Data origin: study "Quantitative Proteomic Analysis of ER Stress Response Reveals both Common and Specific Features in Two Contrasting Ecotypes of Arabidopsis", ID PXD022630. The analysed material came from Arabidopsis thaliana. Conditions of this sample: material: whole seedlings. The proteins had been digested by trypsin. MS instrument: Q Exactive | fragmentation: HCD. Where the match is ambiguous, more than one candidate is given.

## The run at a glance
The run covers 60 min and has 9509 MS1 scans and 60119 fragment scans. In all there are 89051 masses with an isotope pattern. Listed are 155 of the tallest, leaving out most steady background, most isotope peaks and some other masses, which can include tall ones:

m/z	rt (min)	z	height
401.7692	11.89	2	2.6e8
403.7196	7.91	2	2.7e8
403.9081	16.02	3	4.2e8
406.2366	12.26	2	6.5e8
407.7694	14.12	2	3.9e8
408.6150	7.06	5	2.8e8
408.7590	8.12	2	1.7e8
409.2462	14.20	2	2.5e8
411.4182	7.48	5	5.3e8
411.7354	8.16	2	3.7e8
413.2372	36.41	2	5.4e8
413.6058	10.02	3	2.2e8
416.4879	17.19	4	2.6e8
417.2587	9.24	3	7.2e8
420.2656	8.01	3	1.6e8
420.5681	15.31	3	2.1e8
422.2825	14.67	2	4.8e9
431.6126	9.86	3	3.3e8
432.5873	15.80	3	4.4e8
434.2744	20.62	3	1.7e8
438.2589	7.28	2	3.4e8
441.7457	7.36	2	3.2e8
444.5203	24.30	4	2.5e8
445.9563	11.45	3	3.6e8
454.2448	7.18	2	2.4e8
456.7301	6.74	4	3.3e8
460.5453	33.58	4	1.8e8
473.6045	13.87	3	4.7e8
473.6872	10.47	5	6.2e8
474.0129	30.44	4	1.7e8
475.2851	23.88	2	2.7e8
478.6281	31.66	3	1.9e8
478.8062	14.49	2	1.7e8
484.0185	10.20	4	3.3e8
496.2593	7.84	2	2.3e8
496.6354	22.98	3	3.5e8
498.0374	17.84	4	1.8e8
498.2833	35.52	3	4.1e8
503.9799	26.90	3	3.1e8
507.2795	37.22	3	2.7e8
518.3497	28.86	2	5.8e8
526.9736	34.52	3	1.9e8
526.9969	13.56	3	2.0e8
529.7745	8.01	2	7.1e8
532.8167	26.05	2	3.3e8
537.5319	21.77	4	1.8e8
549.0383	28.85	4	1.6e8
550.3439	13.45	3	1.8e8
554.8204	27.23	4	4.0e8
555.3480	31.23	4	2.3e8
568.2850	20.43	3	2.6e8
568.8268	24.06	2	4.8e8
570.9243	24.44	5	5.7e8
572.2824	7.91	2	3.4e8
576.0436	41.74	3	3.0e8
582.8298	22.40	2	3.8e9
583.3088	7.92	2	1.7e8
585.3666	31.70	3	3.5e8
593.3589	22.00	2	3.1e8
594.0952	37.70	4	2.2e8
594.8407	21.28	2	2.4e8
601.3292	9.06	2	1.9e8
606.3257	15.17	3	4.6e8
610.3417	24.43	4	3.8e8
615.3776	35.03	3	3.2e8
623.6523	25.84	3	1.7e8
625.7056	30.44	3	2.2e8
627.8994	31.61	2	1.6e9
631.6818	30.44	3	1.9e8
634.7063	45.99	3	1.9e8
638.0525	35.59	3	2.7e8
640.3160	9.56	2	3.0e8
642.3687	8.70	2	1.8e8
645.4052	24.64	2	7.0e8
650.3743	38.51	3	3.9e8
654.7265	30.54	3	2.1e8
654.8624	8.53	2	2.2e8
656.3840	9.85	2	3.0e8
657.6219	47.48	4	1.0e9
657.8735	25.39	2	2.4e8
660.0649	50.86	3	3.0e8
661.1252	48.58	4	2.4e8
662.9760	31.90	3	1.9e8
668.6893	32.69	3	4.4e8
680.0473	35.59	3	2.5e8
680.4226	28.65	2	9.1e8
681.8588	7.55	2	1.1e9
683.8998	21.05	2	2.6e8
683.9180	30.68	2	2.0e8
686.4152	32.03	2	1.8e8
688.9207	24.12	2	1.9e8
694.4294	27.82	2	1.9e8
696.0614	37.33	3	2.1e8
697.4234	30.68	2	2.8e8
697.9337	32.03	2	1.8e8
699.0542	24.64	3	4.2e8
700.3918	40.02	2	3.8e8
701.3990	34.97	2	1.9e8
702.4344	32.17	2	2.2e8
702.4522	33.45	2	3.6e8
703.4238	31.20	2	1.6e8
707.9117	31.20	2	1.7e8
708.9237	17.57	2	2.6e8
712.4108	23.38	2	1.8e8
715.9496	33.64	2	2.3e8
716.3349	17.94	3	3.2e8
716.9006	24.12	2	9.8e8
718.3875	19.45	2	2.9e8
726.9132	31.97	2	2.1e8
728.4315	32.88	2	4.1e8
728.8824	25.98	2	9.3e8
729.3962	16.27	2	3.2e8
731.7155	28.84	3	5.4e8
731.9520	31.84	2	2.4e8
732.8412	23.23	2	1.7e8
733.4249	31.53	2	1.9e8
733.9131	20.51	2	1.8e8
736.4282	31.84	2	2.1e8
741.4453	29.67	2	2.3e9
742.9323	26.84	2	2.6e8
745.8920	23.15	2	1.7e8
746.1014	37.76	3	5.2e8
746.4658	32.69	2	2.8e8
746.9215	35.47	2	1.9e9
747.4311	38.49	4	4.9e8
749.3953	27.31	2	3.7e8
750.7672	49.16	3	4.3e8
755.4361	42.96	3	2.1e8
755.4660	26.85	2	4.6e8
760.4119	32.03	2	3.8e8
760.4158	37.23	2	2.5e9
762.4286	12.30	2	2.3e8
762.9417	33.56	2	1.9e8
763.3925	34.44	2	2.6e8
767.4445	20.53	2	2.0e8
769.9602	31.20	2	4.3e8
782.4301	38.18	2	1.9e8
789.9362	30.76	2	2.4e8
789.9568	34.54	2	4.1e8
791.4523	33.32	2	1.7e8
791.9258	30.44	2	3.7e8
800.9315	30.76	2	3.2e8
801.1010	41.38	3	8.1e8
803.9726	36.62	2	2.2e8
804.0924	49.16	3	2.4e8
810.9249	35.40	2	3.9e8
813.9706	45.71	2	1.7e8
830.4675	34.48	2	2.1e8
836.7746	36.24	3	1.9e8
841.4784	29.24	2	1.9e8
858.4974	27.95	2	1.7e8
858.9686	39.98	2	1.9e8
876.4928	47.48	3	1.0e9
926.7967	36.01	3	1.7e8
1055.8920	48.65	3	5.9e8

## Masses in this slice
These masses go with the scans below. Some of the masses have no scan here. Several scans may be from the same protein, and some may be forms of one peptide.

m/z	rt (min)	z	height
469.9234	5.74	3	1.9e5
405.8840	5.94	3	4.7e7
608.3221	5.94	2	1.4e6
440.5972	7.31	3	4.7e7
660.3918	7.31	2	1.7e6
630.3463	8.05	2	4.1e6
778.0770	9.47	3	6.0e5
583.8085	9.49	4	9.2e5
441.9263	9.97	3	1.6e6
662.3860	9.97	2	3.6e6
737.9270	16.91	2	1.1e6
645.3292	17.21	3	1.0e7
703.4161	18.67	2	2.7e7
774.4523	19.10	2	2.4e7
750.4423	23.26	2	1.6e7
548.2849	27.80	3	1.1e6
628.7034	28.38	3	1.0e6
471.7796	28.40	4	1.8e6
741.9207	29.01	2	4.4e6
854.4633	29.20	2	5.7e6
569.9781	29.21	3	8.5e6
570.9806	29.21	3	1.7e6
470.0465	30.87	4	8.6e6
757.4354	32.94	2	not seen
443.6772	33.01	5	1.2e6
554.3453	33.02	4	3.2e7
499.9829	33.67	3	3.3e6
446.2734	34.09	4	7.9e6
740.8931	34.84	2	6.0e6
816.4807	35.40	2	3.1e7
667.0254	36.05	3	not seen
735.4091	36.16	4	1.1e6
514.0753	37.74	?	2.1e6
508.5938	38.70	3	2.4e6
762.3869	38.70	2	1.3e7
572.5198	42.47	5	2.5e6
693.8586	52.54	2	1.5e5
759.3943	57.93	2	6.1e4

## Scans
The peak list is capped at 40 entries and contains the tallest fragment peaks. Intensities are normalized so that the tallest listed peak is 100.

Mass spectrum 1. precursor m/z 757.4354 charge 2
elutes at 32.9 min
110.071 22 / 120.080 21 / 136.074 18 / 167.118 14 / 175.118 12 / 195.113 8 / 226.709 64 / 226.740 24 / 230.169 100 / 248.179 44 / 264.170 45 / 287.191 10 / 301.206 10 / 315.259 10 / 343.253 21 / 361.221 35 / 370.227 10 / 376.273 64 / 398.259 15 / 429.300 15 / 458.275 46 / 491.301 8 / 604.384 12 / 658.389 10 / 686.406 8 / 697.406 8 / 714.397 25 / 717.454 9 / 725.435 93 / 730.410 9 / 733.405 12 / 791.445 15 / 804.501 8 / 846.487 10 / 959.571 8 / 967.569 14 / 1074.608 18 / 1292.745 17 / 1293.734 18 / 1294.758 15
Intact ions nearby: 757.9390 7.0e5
Sequence: [+229.1629]-GM[+15.9949]IYSLLDK[+229.1629] (0.99)
Protein: protein SLOW GREEN 1, chloroplastic (SG1, Q9LS48)
Matched peaks: immonium Y (136.074), cleaved tag (230.169), b1 (287.191), b2-CH4SO (370.227), y1 (376.273), y2 (491.301), y3 (604.384), p-CH4SO++ (725.435), b5-CH4SO (733.405), y5 (804.501), b6-CH4SO (846.487), b7-CH4SO (959.571), y6 (967.569), b8-CH4SO (1074.608)

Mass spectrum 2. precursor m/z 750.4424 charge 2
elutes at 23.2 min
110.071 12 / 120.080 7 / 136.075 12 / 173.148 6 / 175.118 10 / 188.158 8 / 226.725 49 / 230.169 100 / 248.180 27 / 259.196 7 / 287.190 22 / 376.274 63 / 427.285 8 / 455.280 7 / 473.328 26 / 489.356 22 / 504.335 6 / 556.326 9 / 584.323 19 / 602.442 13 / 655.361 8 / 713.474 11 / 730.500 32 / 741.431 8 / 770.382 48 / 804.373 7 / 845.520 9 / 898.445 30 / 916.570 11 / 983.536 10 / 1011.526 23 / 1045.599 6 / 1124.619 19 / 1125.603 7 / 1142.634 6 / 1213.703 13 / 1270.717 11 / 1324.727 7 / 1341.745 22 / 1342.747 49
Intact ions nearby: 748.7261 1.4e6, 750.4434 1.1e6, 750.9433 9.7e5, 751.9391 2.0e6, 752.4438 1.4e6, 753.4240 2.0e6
Sequence: [+229.1629]-GPAEADQLLK[+229.1629] (0.99)
Protein: Glucose-6-phosphate 1-dehydrogenase 5, cytoplasmic (G6PD5, Q9LK23)
Matched peaks: cleaved tag (230.169), a1 (259.196), b1 (287.190), y1 (376.274), a3 (427.285), b3 (455.280), y2 (489.356), a4 (556.326), b4 (584.323), y3 (602.442), b5 (655.361), y4-NH3 (713.474), y4 (730.500), p-H2O++ (741.431), b6 (770.382), y5 (845.520), b7 (898.445), y6 (916.570), a8 (983.536), b8 (1011.526), y7 (1045.599), b9 (1124.619), b9 isotope (1125.603), y9 (1213.703)

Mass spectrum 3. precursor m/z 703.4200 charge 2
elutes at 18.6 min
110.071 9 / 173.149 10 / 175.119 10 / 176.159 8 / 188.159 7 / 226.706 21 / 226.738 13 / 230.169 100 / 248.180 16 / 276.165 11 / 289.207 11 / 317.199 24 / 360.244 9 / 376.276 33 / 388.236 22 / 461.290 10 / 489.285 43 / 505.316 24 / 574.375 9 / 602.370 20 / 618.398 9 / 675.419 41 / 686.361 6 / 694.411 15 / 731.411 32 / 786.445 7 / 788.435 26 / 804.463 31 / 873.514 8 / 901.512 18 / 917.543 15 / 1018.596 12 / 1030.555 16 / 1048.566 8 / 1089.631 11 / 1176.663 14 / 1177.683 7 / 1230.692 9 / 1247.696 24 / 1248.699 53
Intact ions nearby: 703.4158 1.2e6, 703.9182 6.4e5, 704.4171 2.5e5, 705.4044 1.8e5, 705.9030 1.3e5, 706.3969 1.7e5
Sequence: [+229.1629]-SATIEGIEK[+229.1629] (0.90)
Protein: T-complex protein 1 subunit gamma (CCT3, Q84WV1)
Matched peaks: cleaved tag (230.169), a1 (289.207), b1 (317.199), a2 (360.244), y1 (376.276), b2 (388.236), a3 (461.290), b3 (489.285), y2 (505.316), a4 (574.375), b4 (602.370), y3 (618.398), y4 (675.419), p-H2O++ (694.411), b5 (731.411), y5-H2O (786.445), b6 (788.435), y5 (804.463), a7 (873.514), b7 (901.512), y6 (917.543), y7 (1018.596), b8 (1030.555), y8 (1089.631)

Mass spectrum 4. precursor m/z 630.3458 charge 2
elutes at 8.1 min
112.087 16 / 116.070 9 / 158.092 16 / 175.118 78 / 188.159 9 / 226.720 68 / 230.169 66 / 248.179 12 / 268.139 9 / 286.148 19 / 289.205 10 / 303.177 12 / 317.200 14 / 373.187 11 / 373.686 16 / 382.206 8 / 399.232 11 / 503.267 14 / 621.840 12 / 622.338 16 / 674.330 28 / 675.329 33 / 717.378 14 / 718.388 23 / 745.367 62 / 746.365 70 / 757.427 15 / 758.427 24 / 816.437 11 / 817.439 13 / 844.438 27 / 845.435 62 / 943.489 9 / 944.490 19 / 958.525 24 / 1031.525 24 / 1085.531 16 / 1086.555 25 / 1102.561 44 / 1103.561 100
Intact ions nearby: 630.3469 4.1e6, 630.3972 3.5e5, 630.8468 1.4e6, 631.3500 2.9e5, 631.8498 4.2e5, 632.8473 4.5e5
Sequence: [+229.1629]-SGEGNAVLQR (0.99)
Protein: protein SLOW GREEN 1, chloroplastic (SG1, Q9LS48)
Matched peaks: immonium R-NH3 (112.087), y1-NH3 (158.092), y1 (175.118), cleaved tag (230.169), y2-NH3 (286.148), a1 (289.205), y2 (303.177), b1 (317.200), y3-NH3 (399.232), b3 (503.267), p-NH3++ (621.840), p-NH3++ isotope (622.338), b5 (674.330), a6 (717.378), b6 (745.367), y7 (757.427), a7 (816.437), b7 (844.438), y9 (943.489)

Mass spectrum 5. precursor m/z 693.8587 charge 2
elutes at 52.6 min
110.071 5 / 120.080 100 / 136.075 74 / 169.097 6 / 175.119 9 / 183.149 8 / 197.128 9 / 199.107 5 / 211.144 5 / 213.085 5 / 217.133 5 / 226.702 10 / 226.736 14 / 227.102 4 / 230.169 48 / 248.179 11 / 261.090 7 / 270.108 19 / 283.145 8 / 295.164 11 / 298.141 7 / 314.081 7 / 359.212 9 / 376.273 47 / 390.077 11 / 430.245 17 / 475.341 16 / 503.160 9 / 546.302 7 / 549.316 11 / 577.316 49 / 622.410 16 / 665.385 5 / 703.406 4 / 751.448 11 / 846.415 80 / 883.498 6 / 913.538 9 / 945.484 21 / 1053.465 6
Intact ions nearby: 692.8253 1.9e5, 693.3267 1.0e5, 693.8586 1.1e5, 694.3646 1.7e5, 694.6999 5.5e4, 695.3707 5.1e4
Sequence: [+229.1629]-EAFPGDVFYL (0.99)
Protein: ATP synthase subunit alpha, mitochondrial (ATPA, P92549)
Matched peaks: immonium F (120.080), immonium Y (136.075), cleaved tag (230.169), int(PGD) (270.108), y2 (295.164), b1 (359.212), b2 (430.245), a3 (549.316), b3 (577.316), b6 (846.415), b7 (945.484)

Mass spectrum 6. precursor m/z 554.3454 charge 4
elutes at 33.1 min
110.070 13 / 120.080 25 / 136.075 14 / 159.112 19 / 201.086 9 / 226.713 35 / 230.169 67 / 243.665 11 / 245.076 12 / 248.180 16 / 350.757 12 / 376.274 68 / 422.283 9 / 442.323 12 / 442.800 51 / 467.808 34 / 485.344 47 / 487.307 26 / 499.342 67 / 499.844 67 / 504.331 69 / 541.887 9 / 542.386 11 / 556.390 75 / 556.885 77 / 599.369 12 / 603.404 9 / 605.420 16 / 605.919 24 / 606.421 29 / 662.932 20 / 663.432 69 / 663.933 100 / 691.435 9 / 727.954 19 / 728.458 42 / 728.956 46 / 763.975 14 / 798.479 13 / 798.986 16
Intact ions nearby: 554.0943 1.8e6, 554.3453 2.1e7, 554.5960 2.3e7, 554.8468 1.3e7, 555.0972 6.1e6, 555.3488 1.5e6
Sequence: [+229.1629]-K[+229.1629]LPSILVDEASVQK[+229.1629] (0.99)
Protein: Proteasome subunit alpha type-2-A (PAB1, O23708) (or a close relative)
Matched peaks: cleaved tag (230.169), b2++ (350.757), y1 (376.274), b4++ (442.800), y2-NH3 (487.307), b5++ (499.342), b5++ isotope (499.844), y2 (504.331), y3 (603.404), b7++ (605.420), b8++ (662.932)

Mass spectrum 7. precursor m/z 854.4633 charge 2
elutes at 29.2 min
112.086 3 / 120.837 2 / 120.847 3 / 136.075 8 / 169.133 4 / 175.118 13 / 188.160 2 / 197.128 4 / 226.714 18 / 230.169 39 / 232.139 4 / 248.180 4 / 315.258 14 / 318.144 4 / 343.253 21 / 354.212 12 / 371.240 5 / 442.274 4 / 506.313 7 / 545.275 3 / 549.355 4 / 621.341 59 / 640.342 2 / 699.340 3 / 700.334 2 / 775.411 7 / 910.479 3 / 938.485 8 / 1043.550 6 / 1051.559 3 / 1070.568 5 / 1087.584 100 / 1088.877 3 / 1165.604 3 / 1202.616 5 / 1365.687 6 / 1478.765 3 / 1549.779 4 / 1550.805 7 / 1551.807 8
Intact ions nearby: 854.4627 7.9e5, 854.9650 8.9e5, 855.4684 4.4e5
Sequence: [+229.1629]-LYDPGYLNTAPVR (0.99)
Protein: Citrate synthase 3, peroxisomal (CSY3, Q9SJH7) (or a close relative)
Matched peaks: immonium R-NH3 (112.086), immonium Y (136.075), int(PV-CO) (169.133), y1 (175.118), int(PV) (197.128), cleaved tag (230.169), a1 (315.258), int(PGY) (318.144), b1 (343.253), y3-NH3 (354.212), y3 (371.240), y4 (442.274), b2 (506.313), int(PGYLN) (545.275), b3 (621.341), y6-NH3 (640.342), b5 (775.411), a6 (910.479), b6 (938.485), b7 (1051.559), y10-NH3 (1070.568), y10 (1087.584), b8 (1165.604), y11 (1202.616), y12 (1365.687)

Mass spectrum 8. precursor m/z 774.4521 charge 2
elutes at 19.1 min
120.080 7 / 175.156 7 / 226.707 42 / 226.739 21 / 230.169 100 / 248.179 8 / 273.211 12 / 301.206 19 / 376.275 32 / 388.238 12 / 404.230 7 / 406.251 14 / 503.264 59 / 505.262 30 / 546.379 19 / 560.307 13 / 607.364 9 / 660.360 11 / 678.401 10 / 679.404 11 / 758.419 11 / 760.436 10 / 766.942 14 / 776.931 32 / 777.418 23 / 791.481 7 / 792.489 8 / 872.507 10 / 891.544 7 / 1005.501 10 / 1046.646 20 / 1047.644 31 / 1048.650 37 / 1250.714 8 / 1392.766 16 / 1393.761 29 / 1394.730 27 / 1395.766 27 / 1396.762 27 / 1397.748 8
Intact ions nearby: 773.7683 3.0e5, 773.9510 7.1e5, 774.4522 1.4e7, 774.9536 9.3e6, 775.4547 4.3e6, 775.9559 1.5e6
Sequence: [+229.1629]-ASN[+0.9840]GVVIATEK[+229.1629] (0.98)
Protein: Proteasome subunit alpha type-2-A (PAB1, O23708) (or a close relative)
Matched peaks: cleaved tag (230.169), a1 (273.211), b1 (301.206), y1 (376.275), b2 (388.238), b3 (503.264), b6 (758.419)

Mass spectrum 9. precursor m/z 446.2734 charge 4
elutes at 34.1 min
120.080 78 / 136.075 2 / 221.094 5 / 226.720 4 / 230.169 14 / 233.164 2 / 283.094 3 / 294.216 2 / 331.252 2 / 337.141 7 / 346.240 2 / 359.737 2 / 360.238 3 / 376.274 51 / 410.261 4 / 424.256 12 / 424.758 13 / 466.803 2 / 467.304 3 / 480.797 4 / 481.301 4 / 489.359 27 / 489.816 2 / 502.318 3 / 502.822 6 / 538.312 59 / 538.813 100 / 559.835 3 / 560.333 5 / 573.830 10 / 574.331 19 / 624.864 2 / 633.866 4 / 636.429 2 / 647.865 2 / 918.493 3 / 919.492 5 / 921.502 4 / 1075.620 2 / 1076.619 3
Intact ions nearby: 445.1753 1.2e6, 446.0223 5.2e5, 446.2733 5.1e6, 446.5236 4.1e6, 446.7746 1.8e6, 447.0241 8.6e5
Sequence: [+229.1629]-K[+229.1629]MELDAFLK[+229.1629] (0.99)
Protein: ATP synthase subunit alpha, mitochondrial (ATPA, P92549)
Matched peaks: immonium F (120.080), cleaved tag (230.169), b1++ (294.216), b2++ (359.737), y1 (376.274), b3++ (424.256), b3++ isotope (424.758), b4++ (480.797), y2 (489.359), b5++ (538.312), b6++ (573.830), y3 (636.429), b5 (1075.620)

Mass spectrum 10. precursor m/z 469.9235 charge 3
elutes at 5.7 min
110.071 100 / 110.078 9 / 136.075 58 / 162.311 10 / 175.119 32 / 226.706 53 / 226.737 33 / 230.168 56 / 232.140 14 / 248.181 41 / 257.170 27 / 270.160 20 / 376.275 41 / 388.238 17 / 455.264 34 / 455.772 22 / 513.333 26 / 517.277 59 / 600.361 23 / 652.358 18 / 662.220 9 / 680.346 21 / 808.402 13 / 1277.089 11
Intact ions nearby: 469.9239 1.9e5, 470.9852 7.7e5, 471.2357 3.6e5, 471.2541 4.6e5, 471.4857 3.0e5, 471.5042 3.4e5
Sequence: [+229.1629]-ASEYQSHK[+229.1629] (0.95)
Protein: Transcription initiation factor TFIID subunit 14b (TAF14B, Q9FH40)
Matched peaks: immonium H (110.071), immonium Y (136.075), cleaved tag (230.168), y2++ (257.170), y1 (376.275), b2 (388.238), y2 (513.333), b3 (517.277), y3 (600.361), a4 (652.358), b4 (680.346), b5 (808.402)

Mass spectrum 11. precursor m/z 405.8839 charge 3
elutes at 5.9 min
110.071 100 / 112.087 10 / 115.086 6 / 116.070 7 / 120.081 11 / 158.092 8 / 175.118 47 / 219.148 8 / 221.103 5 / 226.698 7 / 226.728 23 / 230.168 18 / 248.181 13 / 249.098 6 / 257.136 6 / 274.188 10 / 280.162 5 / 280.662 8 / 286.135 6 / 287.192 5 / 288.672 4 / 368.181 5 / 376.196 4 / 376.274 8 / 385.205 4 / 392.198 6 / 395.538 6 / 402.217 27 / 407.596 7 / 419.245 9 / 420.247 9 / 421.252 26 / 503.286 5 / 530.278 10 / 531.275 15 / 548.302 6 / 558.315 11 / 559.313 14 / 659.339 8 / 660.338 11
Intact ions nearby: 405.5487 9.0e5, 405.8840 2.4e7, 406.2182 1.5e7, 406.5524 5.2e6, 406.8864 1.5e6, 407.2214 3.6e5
Sequence: [+229.1629]-GDQQHFVR (0.99)
Protein: Glucose-6-phosphate 1-dehydrogenase 5, cytoplasmic (G6PD5, Q9LK23) (or a close relative)
Matched peaks: immonium H (110.071), immonium R-NH3 (112.087), immonium F (120.081), y1-NH3 (158.092), y1 (175.118), cleaved tag (230.168), y2 (274.188), b1 (287.192), b2 (402.217), y3 (421.252), b3 (530.278), y4 (558.315)

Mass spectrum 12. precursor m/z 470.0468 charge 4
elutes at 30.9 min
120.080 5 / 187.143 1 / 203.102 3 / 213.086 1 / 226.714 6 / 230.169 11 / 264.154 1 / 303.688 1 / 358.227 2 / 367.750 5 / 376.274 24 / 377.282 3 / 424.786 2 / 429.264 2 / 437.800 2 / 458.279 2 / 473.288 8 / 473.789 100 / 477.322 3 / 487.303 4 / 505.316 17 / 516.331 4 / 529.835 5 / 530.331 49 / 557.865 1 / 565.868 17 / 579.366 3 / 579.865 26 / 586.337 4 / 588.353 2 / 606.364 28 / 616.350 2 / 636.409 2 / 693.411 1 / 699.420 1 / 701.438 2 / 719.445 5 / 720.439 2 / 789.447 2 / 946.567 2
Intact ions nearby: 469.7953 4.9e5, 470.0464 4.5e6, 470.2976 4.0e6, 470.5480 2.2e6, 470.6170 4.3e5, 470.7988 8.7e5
Sequence: [+229.1629]-FK[+229.1629]PDLVITEK[+229.1629] (0.99)
Protein: T-complex protein 1 subunit gamma (CCT3, Q84WV1)
Matched peaks: immonium F (120.080), int(PD) (213.086), cleaved tag (230.169), y3++ (303.688), b2++ (367.750), y1 (376.274), y1 isotope (377.282), b4++ (473.789), y2-H2O (487.303), y2 (505.316), b5++ (530.331), b6++ (579.865), y3-H2O (588.353), y3 (606.364), b7++ (636.409), y4-H2O (701.438), y4 (719.445), y4 isotope (720.439), b4 (946.567)

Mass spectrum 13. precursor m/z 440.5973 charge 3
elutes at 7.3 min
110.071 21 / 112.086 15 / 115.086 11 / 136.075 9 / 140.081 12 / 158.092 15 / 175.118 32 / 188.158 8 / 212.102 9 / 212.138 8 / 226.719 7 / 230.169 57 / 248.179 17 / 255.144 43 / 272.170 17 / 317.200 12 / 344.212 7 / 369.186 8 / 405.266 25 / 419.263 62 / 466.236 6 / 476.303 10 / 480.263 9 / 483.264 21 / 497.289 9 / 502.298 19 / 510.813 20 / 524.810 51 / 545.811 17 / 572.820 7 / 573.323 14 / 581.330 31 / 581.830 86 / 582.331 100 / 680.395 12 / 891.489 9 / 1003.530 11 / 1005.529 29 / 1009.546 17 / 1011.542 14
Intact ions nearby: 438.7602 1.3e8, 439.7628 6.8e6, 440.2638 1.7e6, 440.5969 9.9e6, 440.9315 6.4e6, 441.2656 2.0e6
Sequence: [+229.1629]-SYK[+229.1629]PNPR (0.99)
Protein: Citrate synthase 3, peroxisomal (CSY3, Q9SJH7) (or a close relative)
Matched peaks: immonium R-NH3 (112.086), immonium Y (136.075), y1-NH3 (158.092), y1 (175.118), cleaved tag (230.169), y2-NH3 (255.144), y2 (272.170), b1 (317.200), y3-NH3 (369.186), b3++ (419.263), y4-NH3 (466.236), b2 (480.263), y4 (483.264), y6++ (502.298), b5++ (524.810)

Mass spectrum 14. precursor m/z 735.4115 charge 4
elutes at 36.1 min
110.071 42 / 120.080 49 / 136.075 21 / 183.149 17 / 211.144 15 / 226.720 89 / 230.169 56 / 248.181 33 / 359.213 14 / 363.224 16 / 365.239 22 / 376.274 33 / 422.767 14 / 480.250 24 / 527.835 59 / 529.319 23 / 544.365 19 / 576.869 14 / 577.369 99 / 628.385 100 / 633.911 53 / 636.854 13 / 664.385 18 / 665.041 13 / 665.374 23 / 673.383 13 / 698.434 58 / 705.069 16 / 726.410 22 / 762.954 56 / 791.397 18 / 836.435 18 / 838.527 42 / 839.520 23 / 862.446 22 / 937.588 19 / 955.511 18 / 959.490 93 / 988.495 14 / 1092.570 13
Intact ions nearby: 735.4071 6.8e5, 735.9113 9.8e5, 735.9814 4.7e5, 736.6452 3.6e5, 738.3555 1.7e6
Sequence: [+229.1629]-K[+229.1629]AGEPLVIEEIQVDPPQAYEVR (0.90)
Protein: Alcohol dehydrogenase-like 2 (At1g22440, Q9SK87)
Matched peaks: immonium Y (136.075), cleaved tag (230.169), b4++ (422.767), y8++ (480.250), b6++ (527.835), b7++ (577.369), b8++ (633.911), b9++ (698.434), b10++ (762.954), y7 (862.446), y8 (959.490)

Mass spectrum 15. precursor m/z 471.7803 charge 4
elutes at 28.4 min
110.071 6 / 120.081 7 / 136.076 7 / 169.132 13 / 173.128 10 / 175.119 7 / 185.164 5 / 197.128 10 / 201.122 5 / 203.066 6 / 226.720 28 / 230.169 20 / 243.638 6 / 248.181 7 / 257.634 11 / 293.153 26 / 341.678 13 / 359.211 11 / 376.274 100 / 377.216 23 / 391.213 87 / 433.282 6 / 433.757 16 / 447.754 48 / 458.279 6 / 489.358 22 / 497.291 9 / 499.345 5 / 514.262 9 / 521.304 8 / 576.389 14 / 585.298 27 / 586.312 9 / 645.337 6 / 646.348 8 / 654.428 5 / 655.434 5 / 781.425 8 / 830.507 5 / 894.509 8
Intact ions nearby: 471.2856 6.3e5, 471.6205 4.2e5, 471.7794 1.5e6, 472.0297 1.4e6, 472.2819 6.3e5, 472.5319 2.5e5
Sequence: [+229.1629]-M[+15.9949]HAPVLVLSDSLK[+229.1629] (0.99)
Protein: T-complex protein 1 subunit gamma (CCT3, Q84WV1)
Matched peaks: immonium H (110.071), int(PV-CO) (169.132), int(LS-CO) (173.128), int(PV) (197.128), int(LS) (201.122), int(SD) (203.066), cleaved tag (230.169), b2++ (257.634), b3++ (293.153), b4++ (341.678), y1 (376.274), b5++ (391.213), b6++ (447.754), y2 (489.358), b7++ (497.291), b2 (514.262), b3-CH4SO (521.304), y3 (576.389), b3 (585.298), b5 (781.425), b6-CH4SO (830.507), b6 (894.509)

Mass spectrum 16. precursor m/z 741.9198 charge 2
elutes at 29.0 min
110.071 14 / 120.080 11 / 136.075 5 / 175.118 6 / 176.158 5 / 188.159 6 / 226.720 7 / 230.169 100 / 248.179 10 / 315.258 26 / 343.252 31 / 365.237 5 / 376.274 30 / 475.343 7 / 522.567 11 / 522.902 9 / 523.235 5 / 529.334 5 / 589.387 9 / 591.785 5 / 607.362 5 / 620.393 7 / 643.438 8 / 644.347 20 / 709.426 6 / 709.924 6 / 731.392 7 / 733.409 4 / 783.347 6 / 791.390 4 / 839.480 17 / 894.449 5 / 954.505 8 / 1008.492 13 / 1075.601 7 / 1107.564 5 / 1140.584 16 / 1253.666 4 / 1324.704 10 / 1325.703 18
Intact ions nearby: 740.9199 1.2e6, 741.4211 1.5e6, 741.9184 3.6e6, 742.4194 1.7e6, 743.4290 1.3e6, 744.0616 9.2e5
Sequence: [+229.1629]-IWDSYNVK[+229.1629] (0.99)
Protein: T-complex protein 1 subunit gamma (CCT3, Q84WV1)
Matched peaks: immonium Y (136.075), cleaved tag (230.169), a1 (315.258), b1 (343.252), y1 (376.274), y2 (475.343), b2 (529.334), y3 (589.387), b4 (731.392), p-NH3++ (733.409), y5 (839.480), b5 (894.449), y6 (954.505), b6 (1008.492), b7 (1107.564), y7 (1140.584)

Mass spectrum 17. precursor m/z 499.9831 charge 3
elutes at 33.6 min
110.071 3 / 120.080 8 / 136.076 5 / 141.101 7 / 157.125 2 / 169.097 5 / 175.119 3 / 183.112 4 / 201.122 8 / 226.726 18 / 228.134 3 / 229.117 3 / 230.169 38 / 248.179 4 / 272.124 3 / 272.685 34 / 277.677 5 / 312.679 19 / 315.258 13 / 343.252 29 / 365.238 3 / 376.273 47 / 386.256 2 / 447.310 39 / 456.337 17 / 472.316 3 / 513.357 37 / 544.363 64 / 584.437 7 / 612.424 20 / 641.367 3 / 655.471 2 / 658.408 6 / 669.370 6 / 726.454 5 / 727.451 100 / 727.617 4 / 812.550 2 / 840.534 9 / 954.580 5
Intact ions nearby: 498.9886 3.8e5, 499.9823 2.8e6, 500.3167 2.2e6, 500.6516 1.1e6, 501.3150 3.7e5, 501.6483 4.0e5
Sequence: [+229.1629]-IIGVDLNPAK[+229.1629] (0.35) / [+229.1629]-ILGVDINPAK[+229.1629] (0.30) / [+229.1629]-IIGVDINPAK[+229.1629] (0.30)
The I/L forms fit the peaks equally well.
Protein: Alcohol dehydrogenase-like 2 (At1g22440, Q9SK87) (or a close relative)
Matched peaks, assuming the first: int(PA-CO) (141.101), int(PA) (169.097), int(DL-CO) (201.122), int(LN) (228.134), int(DL) (229.117), cleaved tag (230.169), int(GVD) (272.124), y3++ (272.685), a1 (315.258), b1 (343.252), y1 (376.273), y2 (447.310), b2 (456.337), b3 (513.357), y3 (544.363), a4 (584.437), b4 (612.424), y4 (658.408), b5 (727.451), a6 (812.550), b6 (840.534), b7 (954.580)

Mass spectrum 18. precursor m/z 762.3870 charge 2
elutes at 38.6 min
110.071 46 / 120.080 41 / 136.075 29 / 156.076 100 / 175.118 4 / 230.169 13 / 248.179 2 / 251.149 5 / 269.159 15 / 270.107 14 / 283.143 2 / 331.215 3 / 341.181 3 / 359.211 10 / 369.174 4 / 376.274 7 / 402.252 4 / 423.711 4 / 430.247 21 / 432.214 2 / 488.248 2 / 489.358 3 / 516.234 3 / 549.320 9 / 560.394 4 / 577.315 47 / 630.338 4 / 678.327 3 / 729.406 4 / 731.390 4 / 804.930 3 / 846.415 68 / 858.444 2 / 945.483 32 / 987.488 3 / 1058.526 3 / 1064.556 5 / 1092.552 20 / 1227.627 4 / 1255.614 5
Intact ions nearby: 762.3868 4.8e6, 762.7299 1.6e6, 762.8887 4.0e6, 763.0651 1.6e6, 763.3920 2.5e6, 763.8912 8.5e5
Against scan 5, this peptide measures about 137.06 Da heavier. Shared peaks include that scan's b1, b2, b3, b6 and b7.
Sequence: [+229.1629]-EAFPGDVFYLH (0.99)
Protein: ATP synthase subunit alpha, mitochondrial (ATPA, P92549)
Matched peaks: immonium H (110.071), immonium F (120.080), immonium Y (136.075), y1 (156.076), cleaved tag (230.169), y2-H2O (251.149), y2 (269.159), int(PGD) (270.107), a1 (331.215), b1 (359.211), int(PGDV) (369.174), a2 (402.252), b2 (430.247), a3 (549.320), b3 (577.315), b5 (731.390), b6 (846.415), b7 (945.483), a8 (1064.556), b8 (1092.552), a9 (1227.627), b9 (1255.614)

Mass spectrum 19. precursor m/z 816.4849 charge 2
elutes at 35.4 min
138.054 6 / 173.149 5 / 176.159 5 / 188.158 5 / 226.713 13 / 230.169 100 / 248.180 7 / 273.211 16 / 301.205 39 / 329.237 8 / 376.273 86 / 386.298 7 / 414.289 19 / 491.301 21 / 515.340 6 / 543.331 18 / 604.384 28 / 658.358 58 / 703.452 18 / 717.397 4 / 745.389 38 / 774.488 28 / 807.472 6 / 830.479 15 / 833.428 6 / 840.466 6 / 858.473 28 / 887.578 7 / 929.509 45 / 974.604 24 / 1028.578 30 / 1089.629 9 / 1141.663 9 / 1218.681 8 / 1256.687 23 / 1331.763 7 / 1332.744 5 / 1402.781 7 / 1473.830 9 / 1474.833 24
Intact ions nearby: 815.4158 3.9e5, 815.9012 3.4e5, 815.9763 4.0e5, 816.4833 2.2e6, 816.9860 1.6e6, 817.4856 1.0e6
Sequence: [+229.1629]-ALEDSIAVLDK[+229.1629] (0.99)
Protein: T-complex protein 1 subunit gamma (CCT3, Q84WV1)
Matched peaks: cleaved tag (230.169), a1 (273.211), b1 (301.205), y1 (376.273), a2 (386.298), b2 (414.289), y2 (491.301), a3 (515.340), b3 (543.331), y3 (604.384), b4 (658.358), y4 (703.452), a5 (717.397), b5 (745.389), y5 (774.488), p-H2O++ (807.472), a6 (830.479), b6-H2O (840.466), b6 (858.473), y6 (887.578), b7 (929.509), y7 (974.604), b8 (1028.578), y8 (1089.629), b9 (1141.663), y9 (1218.681), b10 (1256.687), y10 (1331.763)

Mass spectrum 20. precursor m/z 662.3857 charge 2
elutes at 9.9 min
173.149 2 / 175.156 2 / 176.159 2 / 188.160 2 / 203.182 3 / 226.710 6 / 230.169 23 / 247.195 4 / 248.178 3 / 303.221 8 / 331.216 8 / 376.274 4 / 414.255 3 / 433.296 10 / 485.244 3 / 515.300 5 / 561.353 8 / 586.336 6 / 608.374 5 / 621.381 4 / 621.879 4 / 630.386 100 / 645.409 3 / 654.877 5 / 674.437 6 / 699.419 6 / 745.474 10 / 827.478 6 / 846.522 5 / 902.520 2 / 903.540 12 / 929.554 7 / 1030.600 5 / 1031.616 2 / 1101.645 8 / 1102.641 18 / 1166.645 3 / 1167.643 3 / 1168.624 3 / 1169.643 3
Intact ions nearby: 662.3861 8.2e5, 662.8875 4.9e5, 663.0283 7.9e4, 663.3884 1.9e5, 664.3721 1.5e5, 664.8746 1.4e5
Sequence: [+229.1629]-TM[+15.9949]TALQGK[+229.1629] (0.99)
Protein: T-complex protein 1 subunit gamma (CCT3, Q84WV1)
Matched peaks: cleaved tag (230.169), a1 (303.221), b1 (331.216), y1 (376.274), b2-CH4SO (414.255), y2 (433.296), b3-CH4SO (515.300), y3 (561.353), b4-CH4SO (586.336), p-CH4SO++ (630.386), y4 (674.437), b5-CH4SO (699.419), y5 (745.474), b6-CH4SO (827.478), y6 (846.522), y7-CH4SO (929.554)

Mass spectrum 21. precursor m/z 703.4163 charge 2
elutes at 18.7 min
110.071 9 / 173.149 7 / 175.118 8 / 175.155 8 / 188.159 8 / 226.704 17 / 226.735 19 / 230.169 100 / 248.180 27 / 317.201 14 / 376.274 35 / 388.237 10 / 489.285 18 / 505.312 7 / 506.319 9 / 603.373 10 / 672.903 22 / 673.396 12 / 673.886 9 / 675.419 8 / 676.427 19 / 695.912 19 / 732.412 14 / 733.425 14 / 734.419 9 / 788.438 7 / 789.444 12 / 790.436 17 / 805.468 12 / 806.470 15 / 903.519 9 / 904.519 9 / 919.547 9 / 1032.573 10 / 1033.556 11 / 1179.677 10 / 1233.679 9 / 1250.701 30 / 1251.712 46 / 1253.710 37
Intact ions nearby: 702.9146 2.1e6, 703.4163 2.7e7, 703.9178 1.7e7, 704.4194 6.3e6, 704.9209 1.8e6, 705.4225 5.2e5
The same precursor as scan 3 and at about the same time. Recurring here: scan 3's b1, b2, b3, b6, y1, y2 and y4.
Sequence: [+229.1629]-SATIEGIEK[+229.1629] (0.90)
Protein: T-complex protein 1 subunit gamma (CCT3, Q84WV1)
Matched peaks: cleaved tag (230.169), b1 (317.201), y1 (376.274), b2 (388.237), b3 (489.285), y2 (505.312), y4 (675.419), b6 (788.438)

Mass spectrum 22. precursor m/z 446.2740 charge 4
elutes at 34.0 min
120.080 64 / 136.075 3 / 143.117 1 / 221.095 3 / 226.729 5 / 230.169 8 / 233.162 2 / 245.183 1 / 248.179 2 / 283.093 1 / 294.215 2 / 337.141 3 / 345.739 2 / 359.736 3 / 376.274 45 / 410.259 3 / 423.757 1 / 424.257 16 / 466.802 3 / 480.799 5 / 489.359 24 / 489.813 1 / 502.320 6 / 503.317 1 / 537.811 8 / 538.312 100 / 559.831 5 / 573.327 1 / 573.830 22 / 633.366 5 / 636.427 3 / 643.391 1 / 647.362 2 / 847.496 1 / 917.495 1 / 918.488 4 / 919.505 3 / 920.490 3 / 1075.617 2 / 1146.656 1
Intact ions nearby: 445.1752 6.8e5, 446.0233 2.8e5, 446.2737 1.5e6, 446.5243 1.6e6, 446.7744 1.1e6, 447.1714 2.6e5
Same precursor as scan 9 and at about the same time. Recurring here: scan 9's b3++, b4++, b5, b5++, b6++, y1, y2 and y3.
Sequence: [+229.1629]-K[+229.1629]MELDAFLK[+229.1629] (0.99)
Protein: ATP synthase subunit alpha, mitochondrial (ATPA, P92549)
Matched peaks: immonium F (120.080), cleaved tag (230.169), y2++ (245.183), b1++ (294.215), b2++ (359.736), y1 (376.274), b3++ (424.257), b4++ (480.799), y2 (489.359), b5++ (538.312), b6++ (573.830), y3 (636.427), b7++ (647.362), b5 (1075.617), b6 (1146.656)

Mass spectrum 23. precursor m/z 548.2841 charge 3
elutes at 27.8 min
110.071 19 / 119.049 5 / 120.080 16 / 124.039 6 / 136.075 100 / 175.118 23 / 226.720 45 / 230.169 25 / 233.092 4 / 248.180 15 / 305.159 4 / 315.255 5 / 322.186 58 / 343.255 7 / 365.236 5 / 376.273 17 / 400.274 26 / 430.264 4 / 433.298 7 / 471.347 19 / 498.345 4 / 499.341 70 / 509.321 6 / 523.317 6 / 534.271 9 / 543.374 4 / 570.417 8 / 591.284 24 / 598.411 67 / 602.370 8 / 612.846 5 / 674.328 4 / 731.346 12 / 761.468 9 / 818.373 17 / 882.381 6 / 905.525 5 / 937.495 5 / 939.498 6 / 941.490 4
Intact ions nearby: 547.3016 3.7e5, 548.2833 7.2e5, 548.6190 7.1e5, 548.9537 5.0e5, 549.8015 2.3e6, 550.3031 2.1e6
Sequence: [+229.1629]-IGVVYSGM[+15.9949]GPDFR (0.99)
Protein: Proteasome subunit alpha type-2-A (PAB1, O23708)
Matched peaks: immonium F (120.080), immonium Y (136.075), y1 (175.118), cleaved tag (230.169), y2-NH3 (305.159), a1 (315.255), y2 (322.186), b1 (343.255), b2 (400.274), a3 (471.347), b3 (499.341), y4 (534.271), a4 (570.417), y5 (591.284), b4 (598.411), y6-CH4SO (674.328), y7-CH4SO (731.346), b5 (761.468), y8-CH4SO (818.373), y8 (882.381), b7 (905.525)

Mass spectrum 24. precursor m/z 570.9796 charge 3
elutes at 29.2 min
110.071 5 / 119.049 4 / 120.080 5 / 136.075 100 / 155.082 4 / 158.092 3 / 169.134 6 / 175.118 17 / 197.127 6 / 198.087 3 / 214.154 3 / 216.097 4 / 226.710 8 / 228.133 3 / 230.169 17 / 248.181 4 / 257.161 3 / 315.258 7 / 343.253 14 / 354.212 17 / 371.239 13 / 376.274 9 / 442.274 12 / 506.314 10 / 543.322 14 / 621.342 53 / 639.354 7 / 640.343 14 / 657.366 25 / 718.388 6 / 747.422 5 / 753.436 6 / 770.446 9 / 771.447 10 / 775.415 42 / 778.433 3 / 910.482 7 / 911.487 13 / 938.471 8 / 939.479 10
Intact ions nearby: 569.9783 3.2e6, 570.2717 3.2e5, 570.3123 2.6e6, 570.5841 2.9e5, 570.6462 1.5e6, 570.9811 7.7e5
Sequence: [+229.1629]-LYDPGYLNTAPVR as its M+3 isotope (0.99)
Protein: Citrate synthase 3, peroxisomal (CSY3, Q9SJH7) (or a close relative)
Matched peaks: immonium Y (136.075), int(PG) (155.082), y1-NH3 (158.092), int(PV-CO) (169.134), y1 (175.118), int(PV) (197.127), int(NT-H2O) (198.087), int(NT) (216.097), int(LN) (228.133), cleaved tag (230.169), y2-NH3 (257.161), a1 (315.258), b1 (343.253), y3-NH3 (354.212), y3 (371.239), y4 (442.274), b2 (506.314), y5 (543.322), b3 (621.342), y6-H2O (639.354), y6-NH3 (640.343), y6 (657.366), b4 (718.388), a5 (747.422), y7 (770.446), y7 isotope (771.447), b5 (775.415), a6 (910.482), a6 isotope (911.487), b6 (938.471), b6 isotope (939.479)

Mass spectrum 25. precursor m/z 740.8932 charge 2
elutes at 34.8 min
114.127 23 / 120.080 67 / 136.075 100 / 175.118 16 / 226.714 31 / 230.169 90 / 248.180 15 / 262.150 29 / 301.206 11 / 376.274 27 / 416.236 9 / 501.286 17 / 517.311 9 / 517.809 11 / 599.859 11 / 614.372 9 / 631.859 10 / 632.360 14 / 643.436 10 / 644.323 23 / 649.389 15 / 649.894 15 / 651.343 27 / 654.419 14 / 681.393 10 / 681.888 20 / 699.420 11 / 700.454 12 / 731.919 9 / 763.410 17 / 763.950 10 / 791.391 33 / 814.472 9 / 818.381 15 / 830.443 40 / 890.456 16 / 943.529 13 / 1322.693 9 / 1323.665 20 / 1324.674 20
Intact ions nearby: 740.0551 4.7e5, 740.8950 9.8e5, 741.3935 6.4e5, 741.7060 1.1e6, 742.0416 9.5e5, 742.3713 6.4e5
Sequence: [+229.1629]-AAELTN[+0.9840]LFESR (0.99)
Protein: ATP synthase subunit alpha, mitochondrial (ATPA, P92549)
Matched peaks: immonium F (120.080), y1 (175.118), cleaved tag (230.169), y2 (262.150), b1 (301.206), b3 (501.286), b4 (614.372), y5 (651.343), b6 (830.443), b7 (943.529)

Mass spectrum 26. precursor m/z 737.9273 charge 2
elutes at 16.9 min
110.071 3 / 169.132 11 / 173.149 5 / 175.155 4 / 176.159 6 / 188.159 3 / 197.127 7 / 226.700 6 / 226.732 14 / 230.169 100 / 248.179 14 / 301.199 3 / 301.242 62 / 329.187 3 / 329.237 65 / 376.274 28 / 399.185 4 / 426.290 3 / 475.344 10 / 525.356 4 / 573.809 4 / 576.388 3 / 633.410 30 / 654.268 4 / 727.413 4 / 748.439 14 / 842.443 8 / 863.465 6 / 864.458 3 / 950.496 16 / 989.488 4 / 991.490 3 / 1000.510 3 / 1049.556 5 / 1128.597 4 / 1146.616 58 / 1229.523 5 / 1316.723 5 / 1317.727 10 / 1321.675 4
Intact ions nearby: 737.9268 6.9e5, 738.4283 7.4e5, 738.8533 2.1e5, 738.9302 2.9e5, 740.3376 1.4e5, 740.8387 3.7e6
Sequence: [+229.1629]-VPVSDDGTVK[+229.1629] (0.99)
Protein: Citrate synthase 3, peroxisomal (CSY3, Q9SJH7)
Matched peaks: int(PV-CO) (169.132), int(PV) (197.127), cleaved tag (230.169), a1 (301.242), b1 (329.237), y1 (376.274), int(PVSD) (399.185), b2 (426.290), y2 (475.344), b3 (525.356), y9++ (573.809), y3 (576.388), y4 (633.410), b5 (727.413), y5 (748.439), b6 (842.443), y6 (863.465), y6 isotope (864.458), y7 (950.496), b8 (1000.510), y8 (1049.556), y9-H2O (1128.597), y9 (1146.616)

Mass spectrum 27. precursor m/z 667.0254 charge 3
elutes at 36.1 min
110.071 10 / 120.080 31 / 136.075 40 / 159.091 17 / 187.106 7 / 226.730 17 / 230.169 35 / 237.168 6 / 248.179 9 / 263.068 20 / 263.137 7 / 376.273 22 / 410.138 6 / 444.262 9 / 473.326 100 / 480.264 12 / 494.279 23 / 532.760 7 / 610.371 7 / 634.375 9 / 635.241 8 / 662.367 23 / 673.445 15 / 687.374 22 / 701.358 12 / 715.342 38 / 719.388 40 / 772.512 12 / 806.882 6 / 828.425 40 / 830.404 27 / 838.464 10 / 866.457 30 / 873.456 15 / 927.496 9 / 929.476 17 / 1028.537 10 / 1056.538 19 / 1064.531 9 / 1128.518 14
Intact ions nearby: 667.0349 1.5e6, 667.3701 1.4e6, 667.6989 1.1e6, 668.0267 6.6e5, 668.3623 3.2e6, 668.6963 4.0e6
Sequence: MLLDAGGGIVVTNDGNAILR (0.60) / [+229.1629]-TSPFTTPTSAFLRMGR (0.15)
Different peptides fit this precursor.
Protein: T-complex protein 1 subunit gamma (CCT3, Q84WV1), if the peptide is right
Matched peaks, assuming the first: y12-NH3++ (634.375), y13-H2O++ (662.367), b8 (715.342), y15-H2O++ (719.388), b9 (828.425), b10 (927.496)

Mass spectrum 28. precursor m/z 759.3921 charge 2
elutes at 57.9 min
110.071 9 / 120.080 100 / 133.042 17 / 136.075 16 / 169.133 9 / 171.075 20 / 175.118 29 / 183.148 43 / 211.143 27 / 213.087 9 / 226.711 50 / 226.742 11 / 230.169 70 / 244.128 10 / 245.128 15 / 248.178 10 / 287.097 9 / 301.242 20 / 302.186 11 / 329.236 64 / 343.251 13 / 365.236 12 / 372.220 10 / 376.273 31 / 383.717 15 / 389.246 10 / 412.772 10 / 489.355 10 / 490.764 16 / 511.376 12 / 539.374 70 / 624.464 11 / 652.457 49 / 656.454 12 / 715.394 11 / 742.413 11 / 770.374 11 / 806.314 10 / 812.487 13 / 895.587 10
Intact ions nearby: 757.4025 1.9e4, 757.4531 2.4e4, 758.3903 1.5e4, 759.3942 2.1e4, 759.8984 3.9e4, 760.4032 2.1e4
Sequence: unassigned

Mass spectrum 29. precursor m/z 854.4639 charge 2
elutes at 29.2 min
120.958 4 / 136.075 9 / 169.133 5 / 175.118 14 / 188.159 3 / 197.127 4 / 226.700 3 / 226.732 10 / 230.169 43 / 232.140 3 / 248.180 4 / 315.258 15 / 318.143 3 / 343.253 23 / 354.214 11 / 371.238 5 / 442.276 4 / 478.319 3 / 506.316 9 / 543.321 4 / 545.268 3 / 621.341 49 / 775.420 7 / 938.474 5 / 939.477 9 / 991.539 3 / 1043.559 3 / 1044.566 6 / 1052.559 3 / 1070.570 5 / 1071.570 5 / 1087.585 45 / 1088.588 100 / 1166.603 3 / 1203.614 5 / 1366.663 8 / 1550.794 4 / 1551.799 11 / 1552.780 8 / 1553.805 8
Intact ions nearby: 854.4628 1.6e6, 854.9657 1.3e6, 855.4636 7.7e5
The same precursor as scan 7 and at about the same time. Recurring here: that scan's b2, b3, b5, b6, y1, y3, y4 and y10.
Sequence: [+229.1629]-LYDPGYLNTAPVR (0.99)
Protein: Citrate synthase 3, peroxisomal (CSY3, Q9SJH7) (or a close relative)
Matched peaks: immonium Y (136.075), int(PV-CO) (169.133), y1 (175.118), int(PV) (197.127), cleaved tag (230.169), a1 (315.258), int(PGY) (318.143), b1 (343.253), y3-NH3 (354.214), y3 (371.238), y4 (442.276), a2 (478.319), b2 (506.316), y5 (543.321), int(PGYLN) (545.268), b3 (621.341), b5 (775.420), b6 (938.474), y10 (1087.585)

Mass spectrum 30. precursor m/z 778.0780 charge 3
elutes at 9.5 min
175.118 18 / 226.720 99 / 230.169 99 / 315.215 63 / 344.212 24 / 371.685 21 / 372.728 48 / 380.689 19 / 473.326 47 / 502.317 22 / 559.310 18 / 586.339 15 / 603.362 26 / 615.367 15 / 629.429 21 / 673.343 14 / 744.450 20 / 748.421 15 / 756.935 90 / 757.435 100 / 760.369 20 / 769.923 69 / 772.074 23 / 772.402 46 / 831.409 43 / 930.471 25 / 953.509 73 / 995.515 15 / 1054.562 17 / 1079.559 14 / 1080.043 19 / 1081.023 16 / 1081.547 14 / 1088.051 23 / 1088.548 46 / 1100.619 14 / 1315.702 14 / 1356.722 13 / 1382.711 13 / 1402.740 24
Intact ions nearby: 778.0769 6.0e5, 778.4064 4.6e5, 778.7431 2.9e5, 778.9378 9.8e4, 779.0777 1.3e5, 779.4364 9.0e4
Sequence: [+229.1629]-NSQNSAVSNTLQDDRPK[+229.1629] (0.99)
Protein: Preprotein translocase subunit SCY2, chloroplastic (SCY2, F4IQV7)
Matched peaks: cleaved tag (230.169), y3++ (315.215), b1 (344.212), y4++ (372.728), y2 (473.326), y3 (629.429), b4 (673.343), y4 (744.450), b5 (760.369), p-H2O+++ (772.074), p-NH3+++ (772.402), b6 (831.409), b7 (930.471), y7 (1100.619), y9 (1315.702), y10 (1402.740)

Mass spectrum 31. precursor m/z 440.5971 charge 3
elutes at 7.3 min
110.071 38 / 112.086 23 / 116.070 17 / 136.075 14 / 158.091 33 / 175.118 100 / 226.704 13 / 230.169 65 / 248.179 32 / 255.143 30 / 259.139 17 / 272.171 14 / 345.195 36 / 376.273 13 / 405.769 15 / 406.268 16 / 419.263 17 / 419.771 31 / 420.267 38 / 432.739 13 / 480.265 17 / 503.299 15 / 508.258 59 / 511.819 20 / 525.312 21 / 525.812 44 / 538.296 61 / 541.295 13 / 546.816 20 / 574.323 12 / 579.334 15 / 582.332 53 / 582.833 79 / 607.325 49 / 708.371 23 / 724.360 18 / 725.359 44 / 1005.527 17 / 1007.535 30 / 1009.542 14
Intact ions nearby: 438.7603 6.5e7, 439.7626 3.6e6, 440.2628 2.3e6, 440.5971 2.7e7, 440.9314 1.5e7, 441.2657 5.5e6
Same precursor as scan 13 and at about the same time. Shared peaks include that scan's b2, b3++, y1 and y2.
Sequence: [+229.1629]-SYK[+229.1629]PNPR (0.99)
Protein: Citrate synthase 3, peroxisomal (CSY3, Q9SJH7) (or a close relative)
Matched peaks: immonium R-NH3 (112.086), immonium Y (136.075), y1-NH3 (158.091), y1 (175.118), cleaved tag (230.169), y2-NH3 (255.143), y2 (272.171), b3++ (419.263), b2 (480.265)

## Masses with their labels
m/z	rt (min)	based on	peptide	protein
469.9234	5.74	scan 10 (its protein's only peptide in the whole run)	[+229.1629]-ASEYQSHK[+229.1629]	TAF14B (rests on one peptide)
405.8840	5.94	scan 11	[+229.1629]-GDQQHFVR	G6PD5 (or a close relative)
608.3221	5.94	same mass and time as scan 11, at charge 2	[+229.1629]-GDQQHFVR	G6PD5 (or a close relative)
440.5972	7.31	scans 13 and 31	[+229.1629]-SYK[+229.1629]PNPR	CSY3 (or a close relative)
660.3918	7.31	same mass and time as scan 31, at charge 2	[+229.1629]-SYK[+229.1629]PNPR	CSY3 (or a close relative)
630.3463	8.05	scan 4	[+229.1629]-SGEGNAVLQR	SG1
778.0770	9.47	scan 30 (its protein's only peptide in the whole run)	[+229.1629]-NSQNSAVSNTLQDDRPK[+229.1629]	SCY2 (rests on one peptide)
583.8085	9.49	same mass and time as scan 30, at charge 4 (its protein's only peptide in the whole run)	[+229.1629]-NSQNSAVSNTLQDDRPK[+229.1629]	SCY2 (rests on one peptide)
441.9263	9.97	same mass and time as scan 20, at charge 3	[+229.1629]-TM[+15.9949]TALQGK[+229.1629]	CCT3
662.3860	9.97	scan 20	[+229.1629]-TM[+15.9949]TALQGK[+229.1629]	CCT3
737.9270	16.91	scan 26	[+229.1629]-VPVSDDGTVK[+229.1629]	CSY3
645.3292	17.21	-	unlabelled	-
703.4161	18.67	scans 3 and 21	[+229.1629]-SATIEGIEK[+229.1629]	CCT3
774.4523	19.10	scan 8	[+229.1629]-ASN[+0.9840]GVVIATEK[+229.1629]	PAB1 (or a close relative)
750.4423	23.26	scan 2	[+229.1629]-GPAEADQLLK[+229.1629]	G6PD5
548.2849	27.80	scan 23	[+229.1629]-IGVVYSGM[+15.9949]GPDFR	PAB1
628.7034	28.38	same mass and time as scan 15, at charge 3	[+229.1629]-M[+15.9949]HAPVLVLSDSLK[+229.1629]	CCT3
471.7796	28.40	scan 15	[+229.1629]-M[+15.9949]HAPVLVLSDSLK[+229.1629]	CCT3
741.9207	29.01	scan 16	[+229.1629]-IWDSYNVK[+229.1629]	CCT3
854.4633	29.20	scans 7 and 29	[+229.1629]-LYDPGYLNTAPVR	CSY3 (or a close relative)
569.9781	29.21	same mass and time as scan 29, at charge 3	[+229.1629]-LYDPGYLNTAPVR	CSY3 (or a close relative)
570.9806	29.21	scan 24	[+229.1629]-LYDPGYLNTAPVR as its M+3 isotope	CSY3 (or a close relative)
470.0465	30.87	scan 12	[+229.1629]-FK[+229.1629]PDLVITEK[+229.1629]	CCT3
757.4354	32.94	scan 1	[+229.1629]-GM[+15.9949]IYSLLDK[+229.1629]	SG1
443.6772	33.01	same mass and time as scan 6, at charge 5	[+229.1629]-K[+229.1629]LPSILVDEASVQK[+229.1629]	PAB1 (or a close relative)
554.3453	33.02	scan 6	[+229.1629]-K[+229.1629]LPSILVDEASVQK[+229.1629]	PAB1 (or a close relative)
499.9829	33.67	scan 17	[+229.1629]-IIGVDLNPAK[+229.1629] (I or L uncertain)	At1g22440 (or a close relative)
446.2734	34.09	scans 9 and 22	[+229.1629]-K[+229.1629]MELDAFLK[+229.1629]	ATPA
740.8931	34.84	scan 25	[+229.1629]-AAELTN[+0.9840]LFESR	ATPA
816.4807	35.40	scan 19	[+229.1629]-ALEDSIAVLDK[+229.1629]	CCT3
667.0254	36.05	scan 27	MLLDAGGGIVVTNDGNAILR (uncertain)	CCT3, if the peptide is right
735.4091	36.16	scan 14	[+229.1629]-K[+229.1629]AGEPLVIEEIQVDPPQAYEVR	At1g22440
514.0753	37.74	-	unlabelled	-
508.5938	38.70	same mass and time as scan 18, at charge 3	[+229.1629]-EAFPGDVFYLH	ATPA
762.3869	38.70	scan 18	[+229.1629]-EAFPGDVFYLH	ATPA
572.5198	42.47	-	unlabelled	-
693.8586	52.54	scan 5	[+229.1629]-EAFPGDVFYL	ATPA
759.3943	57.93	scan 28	unlabelled	-

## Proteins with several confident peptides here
- Scans 1 and 4: 2 peptides of protein SLOW GREEN 1, chloroplastic (SG1, Q9LS48). These scans cover residues 199-208 and 267-275 of its 316 residues.
- Scans 2 and 11: 2 peptides of Glucose-6-phosphate 1-dehydrogenase 5, cytoplasmic (G6PD5, Q9LK23). These scans cover residues 449-456 and 490-499 of its 516 residues. 1 of the peptides could also come from a close relative.
- Scans 3, 12, 15, 16, 19, 20 and 21: 6 peptides of T-complex protein 1 subunit gamma (CCT3, Q84WV1). These scans cover residues 1-13, 127-137, 285-294, 426-434, 462-469 and 495-502 of its 555 residues. Scan 27 may belong here too.
- Scans 5, 9, 18, 22 and 25: 4 peptides of ATP synthase subunit alpha, mitochondrial (ATPA, P92549). These scans cover residues 7-17, 295-305 and 492-500 of its 507 residues.
- Scans 6, 8 and 23: 3 peptides of Proteasome subunit alpha type-2-A (PAB1, O23708). These scans cover residues 40-64 and 72-84 of its 235 residues. 2 of the peptides could also come from a close relative.
- Scans 7, 13, 24, 26, 29 and 31: 3 peptides of Citrate synthase 3, peroxisomal (CSY3, Q9SJH7). These scans cover residues 62-71, 89-101 and 263-269 of its 509 residues. 2 of the peptides could also come from a close relative.
- Scans 14 and 17: 2 peptides of Alcohol dehydrogenase-like 2 (At1g22440, Q9SK87). These scans cover residues 21-42 and 228-237 of its 386 residues. 1 of the peptides could also come from a close relative.